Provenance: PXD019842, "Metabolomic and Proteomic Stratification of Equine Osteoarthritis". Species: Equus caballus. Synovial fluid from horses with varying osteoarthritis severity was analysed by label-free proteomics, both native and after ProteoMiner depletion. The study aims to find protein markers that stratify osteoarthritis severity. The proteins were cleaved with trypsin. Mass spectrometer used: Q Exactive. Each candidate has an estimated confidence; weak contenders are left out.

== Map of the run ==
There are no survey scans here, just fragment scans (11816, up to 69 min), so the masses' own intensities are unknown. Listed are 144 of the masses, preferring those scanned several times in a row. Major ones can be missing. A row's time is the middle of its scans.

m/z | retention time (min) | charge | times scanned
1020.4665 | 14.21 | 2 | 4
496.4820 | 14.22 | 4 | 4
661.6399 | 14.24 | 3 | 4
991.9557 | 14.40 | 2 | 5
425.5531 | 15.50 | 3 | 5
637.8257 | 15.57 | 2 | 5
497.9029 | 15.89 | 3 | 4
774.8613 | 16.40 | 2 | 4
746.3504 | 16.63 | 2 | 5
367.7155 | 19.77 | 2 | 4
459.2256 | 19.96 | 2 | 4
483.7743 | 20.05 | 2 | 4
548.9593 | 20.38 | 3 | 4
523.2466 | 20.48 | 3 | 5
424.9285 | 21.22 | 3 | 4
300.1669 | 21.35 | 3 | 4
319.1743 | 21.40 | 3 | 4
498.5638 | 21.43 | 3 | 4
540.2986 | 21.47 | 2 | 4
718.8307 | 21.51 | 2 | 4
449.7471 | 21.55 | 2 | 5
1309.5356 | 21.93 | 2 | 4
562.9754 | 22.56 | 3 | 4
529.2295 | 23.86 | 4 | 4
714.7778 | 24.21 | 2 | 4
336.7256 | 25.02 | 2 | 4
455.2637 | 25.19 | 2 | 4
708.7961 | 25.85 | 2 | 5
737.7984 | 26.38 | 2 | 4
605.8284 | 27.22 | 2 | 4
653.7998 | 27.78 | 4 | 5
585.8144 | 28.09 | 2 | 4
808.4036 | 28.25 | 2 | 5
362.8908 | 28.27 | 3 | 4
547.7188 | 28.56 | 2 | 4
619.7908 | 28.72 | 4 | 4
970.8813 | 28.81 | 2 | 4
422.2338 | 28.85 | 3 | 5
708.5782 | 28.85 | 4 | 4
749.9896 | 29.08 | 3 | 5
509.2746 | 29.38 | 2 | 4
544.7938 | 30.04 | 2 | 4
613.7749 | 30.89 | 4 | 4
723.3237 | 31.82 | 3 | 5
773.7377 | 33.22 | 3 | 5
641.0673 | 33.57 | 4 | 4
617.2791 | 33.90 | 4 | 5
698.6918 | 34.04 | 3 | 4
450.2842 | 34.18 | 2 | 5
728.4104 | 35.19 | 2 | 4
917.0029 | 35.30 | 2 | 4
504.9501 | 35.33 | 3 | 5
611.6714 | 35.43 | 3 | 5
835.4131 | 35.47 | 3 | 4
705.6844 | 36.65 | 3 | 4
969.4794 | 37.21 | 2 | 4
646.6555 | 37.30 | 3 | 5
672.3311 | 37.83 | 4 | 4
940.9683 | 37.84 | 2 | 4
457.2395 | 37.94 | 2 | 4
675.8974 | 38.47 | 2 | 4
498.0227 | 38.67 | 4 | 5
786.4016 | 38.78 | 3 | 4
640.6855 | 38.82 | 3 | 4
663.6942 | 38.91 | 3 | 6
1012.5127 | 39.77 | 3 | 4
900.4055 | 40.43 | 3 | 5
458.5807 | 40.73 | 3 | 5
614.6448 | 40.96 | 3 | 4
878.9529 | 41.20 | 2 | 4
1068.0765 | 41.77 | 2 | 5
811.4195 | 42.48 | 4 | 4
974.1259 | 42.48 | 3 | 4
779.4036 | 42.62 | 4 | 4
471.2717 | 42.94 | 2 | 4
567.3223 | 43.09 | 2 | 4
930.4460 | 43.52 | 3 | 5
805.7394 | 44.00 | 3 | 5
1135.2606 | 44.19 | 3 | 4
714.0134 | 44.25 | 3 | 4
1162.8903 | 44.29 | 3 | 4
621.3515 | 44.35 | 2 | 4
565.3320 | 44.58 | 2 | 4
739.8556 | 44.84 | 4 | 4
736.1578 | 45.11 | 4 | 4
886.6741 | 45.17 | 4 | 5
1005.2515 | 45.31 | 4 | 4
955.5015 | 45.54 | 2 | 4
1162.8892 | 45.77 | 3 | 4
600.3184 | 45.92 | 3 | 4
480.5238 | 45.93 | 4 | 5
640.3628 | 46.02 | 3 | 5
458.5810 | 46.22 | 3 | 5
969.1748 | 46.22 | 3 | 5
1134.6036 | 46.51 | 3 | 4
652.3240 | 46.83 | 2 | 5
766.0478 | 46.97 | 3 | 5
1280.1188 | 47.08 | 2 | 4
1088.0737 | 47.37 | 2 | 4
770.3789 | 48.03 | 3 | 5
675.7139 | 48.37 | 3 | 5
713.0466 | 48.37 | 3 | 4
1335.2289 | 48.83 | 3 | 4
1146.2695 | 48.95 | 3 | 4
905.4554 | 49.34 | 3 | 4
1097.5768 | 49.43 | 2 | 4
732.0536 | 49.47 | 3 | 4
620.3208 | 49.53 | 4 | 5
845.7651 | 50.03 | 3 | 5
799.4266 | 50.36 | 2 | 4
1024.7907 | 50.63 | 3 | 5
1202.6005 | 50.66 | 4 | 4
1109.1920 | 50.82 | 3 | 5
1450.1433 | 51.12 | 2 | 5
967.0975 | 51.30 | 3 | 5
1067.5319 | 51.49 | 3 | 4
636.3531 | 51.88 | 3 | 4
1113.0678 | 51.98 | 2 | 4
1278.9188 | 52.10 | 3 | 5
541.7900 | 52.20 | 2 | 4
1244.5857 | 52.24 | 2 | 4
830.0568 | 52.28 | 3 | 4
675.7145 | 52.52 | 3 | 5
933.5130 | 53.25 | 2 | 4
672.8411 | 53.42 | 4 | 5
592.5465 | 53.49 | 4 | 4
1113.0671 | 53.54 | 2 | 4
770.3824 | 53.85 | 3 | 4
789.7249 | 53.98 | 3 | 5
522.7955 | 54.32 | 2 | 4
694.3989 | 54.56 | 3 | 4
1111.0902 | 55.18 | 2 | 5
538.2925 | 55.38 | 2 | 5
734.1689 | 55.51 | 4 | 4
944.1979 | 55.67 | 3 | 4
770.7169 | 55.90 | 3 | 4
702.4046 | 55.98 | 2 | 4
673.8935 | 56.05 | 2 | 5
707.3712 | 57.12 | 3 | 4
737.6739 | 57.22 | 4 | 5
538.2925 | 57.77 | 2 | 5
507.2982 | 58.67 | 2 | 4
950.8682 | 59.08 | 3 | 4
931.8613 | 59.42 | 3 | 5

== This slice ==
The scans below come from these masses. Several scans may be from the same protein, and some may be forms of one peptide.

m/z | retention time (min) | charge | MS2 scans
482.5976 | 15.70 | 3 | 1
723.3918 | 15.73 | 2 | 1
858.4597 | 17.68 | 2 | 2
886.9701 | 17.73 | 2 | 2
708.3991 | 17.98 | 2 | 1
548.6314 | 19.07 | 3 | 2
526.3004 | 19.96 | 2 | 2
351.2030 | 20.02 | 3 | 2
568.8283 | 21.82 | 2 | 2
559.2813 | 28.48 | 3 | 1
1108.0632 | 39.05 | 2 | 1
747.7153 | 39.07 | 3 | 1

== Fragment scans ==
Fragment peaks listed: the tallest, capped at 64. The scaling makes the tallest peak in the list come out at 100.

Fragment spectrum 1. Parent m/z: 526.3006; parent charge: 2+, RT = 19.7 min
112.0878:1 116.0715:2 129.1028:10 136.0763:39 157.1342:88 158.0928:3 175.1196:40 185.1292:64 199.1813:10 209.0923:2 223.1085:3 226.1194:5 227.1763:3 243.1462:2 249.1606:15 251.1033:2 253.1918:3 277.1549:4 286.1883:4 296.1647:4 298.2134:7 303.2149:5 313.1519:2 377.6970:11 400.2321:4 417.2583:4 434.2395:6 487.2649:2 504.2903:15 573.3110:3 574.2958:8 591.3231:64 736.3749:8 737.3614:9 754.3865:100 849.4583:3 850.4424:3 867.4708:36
Marked peaks:
* 112.0878 = immonium R-NH3
* 136.0763 = immonium Y
* 157.1342 = a2
* 158.0928 = y1-NH3
* 175.1196 = y1
* 185.1292 = b2
* 199.1813 = LI-CO internal
* 223.1085 = YS-CO internal
* 227.1763 = LI internal
* 243.1462 = NK internal
* 249.1606 = IY-CO internal
* 251.1033 = YS internal
* 277.1549 = IY internal
* 286.1883 = y2-NH3
* 296.1647 = y5++
* 298.2134 = b3
* 303.2149 = y2
* 377.6970 = y6++
* 400.2321 = y3-NH3
* 417.2583 = y3
* 434.2395 = y7++
* 487.2649 = y4-NH3
* 504.2903 = y4
* 573.3110 = y5-H2O
* 574.2958 = y5-NH3
* 591.3231 = y5
* 736.3749 = y6-H2O
* 737.3614 = y6-NH3
* 754.3865 = y6
* 849.4583 = y7-H2O
* 850.4424 = y7-NH3
* 867.4708 = y7
Best match: ALIYSSNKR
Reliability: 99%
Next best: n/a
Source protein: a variant or close relative of Immmunoglobulin lambda light chain variable region (IGL, A0A0A1E6F3)

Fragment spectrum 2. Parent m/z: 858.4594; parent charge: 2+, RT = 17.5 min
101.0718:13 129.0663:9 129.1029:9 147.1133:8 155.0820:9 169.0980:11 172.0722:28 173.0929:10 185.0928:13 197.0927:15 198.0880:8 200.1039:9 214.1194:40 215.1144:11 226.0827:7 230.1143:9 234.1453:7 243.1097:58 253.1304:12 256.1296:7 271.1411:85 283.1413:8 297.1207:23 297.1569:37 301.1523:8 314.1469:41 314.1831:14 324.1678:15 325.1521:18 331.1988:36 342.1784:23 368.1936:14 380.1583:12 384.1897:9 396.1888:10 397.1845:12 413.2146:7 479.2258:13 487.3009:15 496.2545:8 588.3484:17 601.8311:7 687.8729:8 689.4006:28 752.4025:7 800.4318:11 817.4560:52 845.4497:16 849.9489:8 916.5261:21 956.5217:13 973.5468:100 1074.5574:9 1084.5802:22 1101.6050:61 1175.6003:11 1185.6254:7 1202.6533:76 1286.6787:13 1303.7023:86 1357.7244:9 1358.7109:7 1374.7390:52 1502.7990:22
Marked peaks:
* 101.0718 = immonium Q
* 129.0663 = GA internal
* 129.1029 = y1-H2O
* 147.1133 = y1
* 155.0820 = AT-H2O internal
* 172.0722 = NG internal
* 173.0929 = AT internal
* 185.0928 = PS internal
* 197.0927 = b2-NH3
* 200.1039 = GAA internal
* 214.1194 = b2
* 230.1143 = TQ internal
* 234.1453 = y2
* 243.1097 = NGA internal
* 253.1304 = b3-H2O
* 271.1411 = b3
* 301.1523 = GAAT internal
* 314.1469 = NGAA internal
* 314.1831 = a4
* 324.1678 = b4-H2O
* 325.1521 = b4-NH3
* 331.1988 = y3
* 342.1784 = b4
* 396.1888 = b5-NH3
* 413.2146 = b5
* 487.3009 = y4
* 496.2545 = b6-H2O
* 588.3484 = y5
* 601.8311 = y11++
* 687.8729 = y13++
* 689.4006 = y6
* 800.4318 = y7-NH3
* 817.4560 = y7
* 849.9489 = p-NH3++
* 916.5261 = y8
* 956.5217 = y9-NH3
* 973.5468 = y9
* 1084.5802 = y10-NH3
* 1101.6050 = y10
* 1185.6254 = y11-NH3
* 1202.6533 = y11
* 1286.6787 = y12-NH3
* 1303.7023 = y12
* 1357.7244 = y13-NH3
* 1374.7390 = y13
* 1502.7990 = y15
Best match: VNGAATTQGVQTTRPSK
Reliability: 99%
Next best: n/a
Source protein: a variant or close relative of Immmunoglobulin lambda light chain variable region (IGL, A0A0A1E6F3)

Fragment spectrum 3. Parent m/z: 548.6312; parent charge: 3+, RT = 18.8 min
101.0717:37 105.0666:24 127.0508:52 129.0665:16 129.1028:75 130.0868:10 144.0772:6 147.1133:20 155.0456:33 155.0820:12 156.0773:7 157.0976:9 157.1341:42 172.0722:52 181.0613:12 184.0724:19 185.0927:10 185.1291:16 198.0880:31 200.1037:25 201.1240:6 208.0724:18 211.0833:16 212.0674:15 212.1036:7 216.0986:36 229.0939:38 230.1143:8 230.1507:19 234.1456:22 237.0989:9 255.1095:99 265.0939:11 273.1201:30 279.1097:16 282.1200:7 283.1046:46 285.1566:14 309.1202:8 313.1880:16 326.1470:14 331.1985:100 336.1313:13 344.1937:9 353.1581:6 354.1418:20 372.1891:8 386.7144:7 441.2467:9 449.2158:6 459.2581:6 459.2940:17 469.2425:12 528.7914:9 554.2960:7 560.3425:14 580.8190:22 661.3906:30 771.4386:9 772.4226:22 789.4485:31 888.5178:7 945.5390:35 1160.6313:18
Marked peaks:
* 101.0717 = immonium Q
* 129.0665 = GA internal
* 129.1028 = y1-H2O
* 130.0868 = y1-NH3
* 144.0772 = a2
* 147.1133 = y1
* 155.0456 = b2-NH3
* 157.0976 = y3-H2O++
* 157.1341 = AI-CO internal
* 172.0722 = b2
* 185.0927 = PS internal
* 185.1291 = AI internal
* 198.0880 = SQ-H2O internal
* 200.1037 = GAA internal
* 201.1240 = IS internal
* 211.0833 = b3-H2O
* 212.0674 = b3-NH3
* 212.1036 = QT-H2O internal
* 216.0986 = SQ internal
* 229.0939 = b3
* 230.1143 = QT internal
* 230.1507 = y4++
* 234.1456 = y2
* 255.1095 = SQG-H2O internal
* 273.1201 = SQG internal
* 282.1200 = b4-H2O
* 283.1046 = b4-NH3
* 285.1566 = QGV internal
* 313.1880 = y3-H2O
* 331.1985 = y3
* 353.1581 = b5-H2O
* 354.1418 = b5-NH3
* 372.1891 = SQGV internal
* 386.7144 = y7-NH3++
* 459.2581 = QTTK internal
* 459.2940 = y4
* 528.7914 = y10-NH3++
* 560.3425 = y5
* 580.8190 = y11++
* 661.3906 = y6
* 771.4386 = y7-H2O
* 772.4226 = y7-NH3
* 789.4485 = y7
* 888.5178 = y8
* 945.5390 = y9
* 1160.6313 = y11
Best match: GNGAAISQGVQTTKPSK
Reliability: 99%
Next best: n/a
Source protein: a variant or close relative of Immmunoglobulin lambda light chain variable region (IGL, A0A0A1E6F3)

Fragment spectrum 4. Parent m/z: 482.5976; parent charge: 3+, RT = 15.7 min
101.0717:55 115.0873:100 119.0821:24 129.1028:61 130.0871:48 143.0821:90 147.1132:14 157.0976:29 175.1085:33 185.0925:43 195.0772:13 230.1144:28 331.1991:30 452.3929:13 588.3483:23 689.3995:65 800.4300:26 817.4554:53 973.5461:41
Against scan 2, the neutral mass is about 270.13 Da lighter. Recurring here: scan 2's y1, y3, y5, y6, y7 and y9. Shifted by that mass: scan 2's b5 to 143.0821 (b2 here).
Marked peaks:
* 101.0717 = immonium Q
* 115.0873 = a2
* 129.1028 = y1-H2O
* 130.0871 = y1-NH3
* 143.0821 = b2
* 147.1132 = y1
* 157.0976 = y3-H2O++
* 185.0925 = PS internal
* 230.1144 = TQ internal
* 331.1991 = y3
* 588.3483 = y5
* 689.3995 = y6
* 800.4300 = y7-NH3
* 817.4554 = y7
* 973.5461 = y9
Best match: AATTQGVQTTRPSK
Reliability: 99%
Next best: n/a
Source protein: a variant or close relative of Immmunoglobulin lambda light chain variable region (IGL, A0A0A1E6F3)

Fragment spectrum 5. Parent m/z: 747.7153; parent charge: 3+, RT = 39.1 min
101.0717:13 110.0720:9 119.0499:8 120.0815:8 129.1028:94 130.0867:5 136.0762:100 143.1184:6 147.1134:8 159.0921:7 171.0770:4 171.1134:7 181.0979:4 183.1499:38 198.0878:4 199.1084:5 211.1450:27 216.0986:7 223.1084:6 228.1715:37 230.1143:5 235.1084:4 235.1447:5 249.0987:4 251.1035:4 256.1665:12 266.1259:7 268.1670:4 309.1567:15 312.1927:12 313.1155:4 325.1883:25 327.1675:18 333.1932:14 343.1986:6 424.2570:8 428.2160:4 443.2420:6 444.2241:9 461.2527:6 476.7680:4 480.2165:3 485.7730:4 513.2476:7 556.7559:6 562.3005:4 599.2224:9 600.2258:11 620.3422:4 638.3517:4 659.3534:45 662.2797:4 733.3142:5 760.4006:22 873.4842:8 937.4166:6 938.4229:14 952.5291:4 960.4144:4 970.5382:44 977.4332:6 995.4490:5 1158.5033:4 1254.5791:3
Marked peaks:
* 101.0717 = a1
* 129.1028 = y1-H2O
* 130.0867 = y1-NH3
* 136.0762 = immonium Y
* 147.1134 = y1
* 159.0921 = immonium W
* 171.1134 = TP-CO internal
* 181.0979 = TP-H2O internal
* 183.1499 = LP-CO internal
* 198.0878 = b2-H2O
* 199.1084 = TP internal
* 211.1450 = LP internal
* 216.0986 = b2
* 223.1084 = SY-CO internal
* 230.1143 = TQ internal
* 235.1084 = YA internal
* 251.1035 = SY internal
* 309.1567 = PTQ-H2O internal
* 312.1927 = PLT internal
* 313.1155 = b3-H2O
* 327.1675 = PTQ internal
* 333.1932 = y2
* 428.2160 = TPTQ internal
* 443.2420 = y3-H2O
* 444.2241 = y3-NH3
* 461.2527 = y3
* 476.7680 = y8-H2O++
* 485.7730 = y8++
* 513.2476 = PTQW internal
* 562.3005 = y4
* 638.3517 = PLTPTQ internal
* 659.3534 = y5
* 662.2797 = b6-NH3
* 733.3142 = b7-NH3
* 760.4006 = y6
* 873.4842 = y7
* 952.5291 = y8-H2O
* 970.5382 = y8
* 977.4332 = b10-H2O
* 995.4490 = b10
* 1158.5033 = b11
* 1254.5791 = b12-NH3
Best match: QSN(+0.98)GKYAASSYLPLTPTQWK
Reliability: 90%
Next best: n/a
Source protein: a variant or close relative of Immmunoglobulin lambda light chain variable region (IGL, A0A0A1E6F3)

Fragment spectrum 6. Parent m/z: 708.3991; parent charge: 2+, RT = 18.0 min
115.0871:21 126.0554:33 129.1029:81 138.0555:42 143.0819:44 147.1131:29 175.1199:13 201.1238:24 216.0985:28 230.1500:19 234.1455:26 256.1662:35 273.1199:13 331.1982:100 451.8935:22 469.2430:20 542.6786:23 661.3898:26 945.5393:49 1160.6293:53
Against scan 3, the neutral mass is about 228.09 Da lighter. The peaks in common include that scan's y1, y2, y3, y6, y9 and y11.
Marked peaks:
* 115.0871 = a2
* 129.1029 = y1-H2O
* 143.0819 = b2
* 147.1131 = y1
* 201.1238 = IS internal
* 216.0985 = SQ internal
* 230.1500 = TK internal
* 234.1455 = y2
* 256.1662 = b3
* 273.1199 = SQG internal
* 331.1982 = y3
* 661.3898 = y6
* 945.5393 = y9
* 1160.6293 = y11
Best match: AAISQGVQTTKPSK
Reliability: 99%
Next best: n/a
Source protein: Immmunoglobulin lambda light chain variable region (IGL, A0A0A1E6F3)

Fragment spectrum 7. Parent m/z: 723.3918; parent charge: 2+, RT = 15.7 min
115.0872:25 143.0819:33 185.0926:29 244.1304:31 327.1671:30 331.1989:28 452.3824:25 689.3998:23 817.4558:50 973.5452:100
Same neutral mass as scan 4, at another charge and at about the same time. Shared peaks include scan 4's b2, y3, y6, y7 and y9.
Marked peaks:
* 115.0872 = a2
* 143.0819 = b2
* 185.0926 = PS internal
* 244.1304 = b3
* 327.1671 = b4-H2O
* 331.1989 = y3
* 689.3998 = y6
* 817.4558 = y7
* 973.5452 = y9
Best match: AATTQGVQTTRPSK
Reliability: 90%
Next best: n/a
Source protein: a variant or close relative of Immmunoglobulin lambda light chain variable region (IGL, A0A0A1E6F3)

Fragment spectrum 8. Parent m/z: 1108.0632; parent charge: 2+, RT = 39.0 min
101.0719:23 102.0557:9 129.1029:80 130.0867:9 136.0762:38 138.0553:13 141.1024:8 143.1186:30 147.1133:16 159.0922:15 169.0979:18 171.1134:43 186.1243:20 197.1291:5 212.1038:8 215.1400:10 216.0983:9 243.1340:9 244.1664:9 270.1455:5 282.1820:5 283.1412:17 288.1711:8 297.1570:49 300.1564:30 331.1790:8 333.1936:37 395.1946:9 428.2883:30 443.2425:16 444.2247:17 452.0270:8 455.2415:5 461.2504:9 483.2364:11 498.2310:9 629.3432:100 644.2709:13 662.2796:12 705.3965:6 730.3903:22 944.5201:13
Marked peaks:
* 101.0719 = a1
* 129.1029 = y1-H2O
* 130.0867 = y1-NH3
* 136.0762 = immonium Y
* 141.1024 = PA-CO internal
* 147.1133 = y1
* 159.0922 = immonium W
* 169.0979 = PA internal
* 186.1243 = GK internal
* 197.1291 = LT-H2O internal
* 215.1400 = LT internal
* 216.0983 = b2
* 270.1455 = TPA internal
* 297.1570 = PAQ internal
* 333.1936 = y2
* 443.2425 = y3-H2O
* 444.2247 = y3-NH3
* 461.2504 = y3
* 483.2364 = PAQW internal
* 498.2310 = b10++
* 629.3432 = y5
* 662.2796 = b6-NH3
* 730.3903 = y6
* 944.5201 = y8
Best match: QSN(+0.98)GKYAASSYLTLTPAQWK
Reliability: 90%
Next best: n/a
Source protein: Immmunoglobulin lambda light chain variable region (IGL, A0A0A1E6F3)

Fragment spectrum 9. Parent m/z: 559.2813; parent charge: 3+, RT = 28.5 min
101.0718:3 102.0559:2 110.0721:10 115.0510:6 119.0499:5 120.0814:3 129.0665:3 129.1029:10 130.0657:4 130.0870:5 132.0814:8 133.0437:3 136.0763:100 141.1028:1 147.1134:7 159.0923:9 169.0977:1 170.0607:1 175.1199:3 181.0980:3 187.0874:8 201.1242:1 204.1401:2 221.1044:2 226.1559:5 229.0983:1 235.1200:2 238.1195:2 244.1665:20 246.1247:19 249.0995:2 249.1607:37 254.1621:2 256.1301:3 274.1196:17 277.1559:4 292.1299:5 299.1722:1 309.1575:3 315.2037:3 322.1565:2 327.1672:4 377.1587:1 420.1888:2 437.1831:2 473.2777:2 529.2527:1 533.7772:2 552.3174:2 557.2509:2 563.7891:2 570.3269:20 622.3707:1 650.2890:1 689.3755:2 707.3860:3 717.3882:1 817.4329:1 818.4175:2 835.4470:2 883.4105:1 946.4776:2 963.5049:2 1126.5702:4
Marked peaks:
* 101.0718 = immonium Q
* 110.0721 = immonium H
* 129.1029 = y1-H2O
* 130.0870 = y1-NH3
* 136.0763 = immonium Y
* 141.1028 = AP-CO internal
* 147.1134 = y1
* 159.0923 = immonium W
* 169.0977 = AP internal
* 201.1242 = IS internal
* 226.1559 = y2-H2O
* 235.1200 = HP internal
* 238.1195 = PGT-H2O internal
* 244.1665 = y2
* 246.1247 = SW-CO internal
* 249.1607 = a2
* 256.1301 = PGT internal
* 274.1196 = SW internal
* 277.1559 = b2
* 292.1299 = YQ internal
* 315.2037 = y3
* 327.1672 = PGTA internal
* 420.1888 = YQQ internal
* 437.1831 = SWY internal
* 473.2777 = y5
* 552.3174 = y6-H2O
* 557.2509 = YQQH internal
* 563.7891 = y10++
* 570.3269 = y6
* 689.3755 = y7-H2O
* 707.3860 = y7
* 817.4329 = y8-H2O
* 818.4175 = y8-NH3
* 835.4470 = y8
* 946.4776 = y9-NH3
* 963.5049 = y9
* 1126.5702 = y10
Best match: YISWYQQHPGTAPK
Reliability: 99%
Next best: n/a
Source protein: a variant or close relative of Immmunoglobulin lambda light chain variable region (IGL, A0A0A1E6F3)

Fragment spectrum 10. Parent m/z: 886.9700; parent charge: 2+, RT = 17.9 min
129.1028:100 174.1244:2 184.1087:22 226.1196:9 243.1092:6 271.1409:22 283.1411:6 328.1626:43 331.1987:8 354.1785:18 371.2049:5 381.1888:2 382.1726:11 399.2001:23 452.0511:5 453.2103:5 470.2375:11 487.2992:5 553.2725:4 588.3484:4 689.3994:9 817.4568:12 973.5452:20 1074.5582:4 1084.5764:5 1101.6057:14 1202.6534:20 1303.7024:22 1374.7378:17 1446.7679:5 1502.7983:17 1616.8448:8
Relative to scan 2, the neutral mass is about 57.02 Da heavier. Recurring here: scan 2's y6, y7, y9, y10, y11, y12, y13 and y15. Moved by the same mass: scan 2's b2 to 271.1409, b3 to 328.1626, b4 to 399.2001, b5 to 470.2375.
Marked peaks:
* 129.1028 = a1
* 243.1092 = NGA internal
* 271.1409 = b2
* 328.1626 = b3
* 331.1987 = y3
* 371.2049 = a4
* 381.1888 = b4-H2O
* 382.1726 = b4-NH3
* 399.2001 = b4
* 453.2103 = b5-NH3
* 470.2375 = b5
* 487.2992 = y4
* 553.2725 = b6-H2O
* 588.3484 = y5
* 689.3994 = y6
* 817.4568 = y7
* 973.5452 = y9
* 1084.5764 = y10-NH3
* 1101.6057 = y10
* 1202.6534 = y11
* 1303.7024 = y12
* 1374.7378 = y13
* 1502.7983 = y15
* 1616.8448 = y16
Best match: (+57.02)-VNGAATTQGVQTTRPSK
Reliability: 80%
Next best: n/a
Source protein: a variant or close relative of Immmunoglobulin lambda light chain variable region (IGL, A0A0A1E6F3), if the peptide is right

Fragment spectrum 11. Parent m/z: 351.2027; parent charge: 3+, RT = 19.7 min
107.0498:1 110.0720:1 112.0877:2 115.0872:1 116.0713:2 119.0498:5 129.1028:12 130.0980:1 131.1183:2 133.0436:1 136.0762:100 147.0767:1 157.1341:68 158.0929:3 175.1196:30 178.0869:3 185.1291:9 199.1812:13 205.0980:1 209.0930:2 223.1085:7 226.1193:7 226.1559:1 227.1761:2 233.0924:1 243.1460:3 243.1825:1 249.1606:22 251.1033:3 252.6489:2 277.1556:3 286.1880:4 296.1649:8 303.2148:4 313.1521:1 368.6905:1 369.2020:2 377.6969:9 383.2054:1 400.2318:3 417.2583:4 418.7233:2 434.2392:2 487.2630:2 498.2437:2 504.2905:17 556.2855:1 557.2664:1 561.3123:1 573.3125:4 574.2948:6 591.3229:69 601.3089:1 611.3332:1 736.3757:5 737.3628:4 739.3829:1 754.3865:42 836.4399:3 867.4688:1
The same neutral mass as scan 1, in a different charge state and at about the same time. The peaks in common include that scan's y3, y4, y5, y5++, y6, y6++, y7 and y7++.
Marked peaks:
* 112.0877 = immonium R-NH3
* 136.0762 = immonium Y
* 157.1341 = a2
* 158.0929 = y1-NH3
* 175.1196 = y1
* 185.1291 = b2
* 199.1812 = LI-CO internal
* 223.1085 = YS-CO internal
* 227.1761 = LI internal
* 233.0924 = YS-H2O internal
* 243.1460 = NK internal
* 249.1606 = IY-CO internal
* 251.1033 = YS internal
* 252.6489 = y4++
* 277.1556 = IY internal
* 286.1880 = y2-NH3
* 296.1649 = y5++
* 303.2148 = y2
* 368.6905 = y6-H2O++
* 377.6969 = y6++
* 400.2318 = y3-NH3
* 417.2583 = y3
* 434.2392 = y7++
* 487.2630 = y4-NH3
* 504.2905 = y4
* 573.3125 = y5-H2O
* 574.2948 = y5-NH3
* 591.3229 = y5
* 736.3757 = y6-H2O
* 737.3628 = y6-NH3
* 754.3865 = y6
* 867.4688 = y7
Best match: ALIYSSNKR
Reliability: 99%
Next best: n/a
Source protein: a variant or close relative of Immmunoglobulin lambda light chain variable region (IGL, A0A0A1E6F3)

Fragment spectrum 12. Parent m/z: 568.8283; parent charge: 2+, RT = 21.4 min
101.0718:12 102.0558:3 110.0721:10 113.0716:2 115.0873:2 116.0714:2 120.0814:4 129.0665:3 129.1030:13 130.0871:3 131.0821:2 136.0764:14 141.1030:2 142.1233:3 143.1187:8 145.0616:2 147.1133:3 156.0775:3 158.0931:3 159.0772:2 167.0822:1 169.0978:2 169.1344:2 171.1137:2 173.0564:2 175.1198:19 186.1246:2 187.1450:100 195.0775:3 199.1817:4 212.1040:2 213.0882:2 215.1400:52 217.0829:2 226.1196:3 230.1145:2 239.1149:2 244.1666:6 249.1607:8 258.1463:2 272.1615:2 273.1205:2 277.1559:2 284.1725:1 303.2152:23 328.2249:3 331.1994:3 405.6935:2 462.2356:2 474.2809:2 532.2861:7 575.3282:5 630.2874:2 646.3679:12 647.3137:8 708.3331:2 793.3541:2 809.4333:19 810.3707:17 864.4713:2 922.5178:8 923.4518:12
Marked peaks:
* 136.0764 = immonium Y
* 158.0931 = y1-NH3
* 175.1198 = y1
* 187.1450 = a2
* 215.1400 = b2
* 249.1607 = IY-CO internal
* 277.1559 = IY internal
* 328.2249 = b3
* 474.2809 = y3
* 575.3282 = y4
* 646.3679 = y5
* 809.4333 = y6
* 922.5178 = y7
Best match: TLIYATNK(+57.02)R
Reliability: 60%
Next best: n/a
Source protein: a variant or close relative of Immmunoglobulin lambda light chain variable region (IGL, A0A0A1E6F3), if the peptide is right

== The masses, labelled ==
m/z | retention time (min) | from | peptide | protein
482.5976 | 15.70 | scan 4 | AATTQGVQTTRPSK | a variant or close relative of IGL
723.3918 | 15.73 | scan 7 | AATTQGVQTTRPSK | a variant or close relative of IGL
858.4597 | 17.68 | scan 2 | VNGAATTQGVQTTRPSK | a variant or close relative of IGL
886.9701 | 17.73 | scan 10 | (+57.02)-VNGAATTQGVQTTRPSK (uncertain) | a variant or close relative of IGL, if the peptide is right
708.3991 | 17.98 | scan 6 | AAISQGVQTTKPSK | IGL
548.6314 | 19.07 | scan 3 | GNGAAISQGVQTTKPSK | a variant or close relative of IGL
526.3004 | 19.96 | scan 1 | ALIYSSNKR | a variant or close relative of IGL
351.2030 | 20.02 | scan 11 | ALIYSSNKR | a variant or close relative of IGL
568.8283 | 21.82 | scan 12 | TLIYATNK(+57.02)R (uncertain) | a variant or close relative of IGL, if the peptide is right
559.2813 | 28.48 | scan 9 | YISWYQQHPGTAPK | a variant or close relative of IGL
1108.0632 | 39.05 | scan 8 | QSN(+0.98)GKYAASSYLTLTPAQWK | IGL
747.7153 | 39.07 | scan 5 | QSN(+0.98)GKYAASSYLPLTPTQWK | a variant or close relative of IGL

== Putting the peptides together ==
- Scans 1, 2, 3, 4, 5, 6, 7, 8, 9 and 11: 8 peptides of Immmunoglobulin lambda light chain variable region (IGL, A0A0A1E6F3) or of its close relatives. Scans 10 and 12 may belong here too.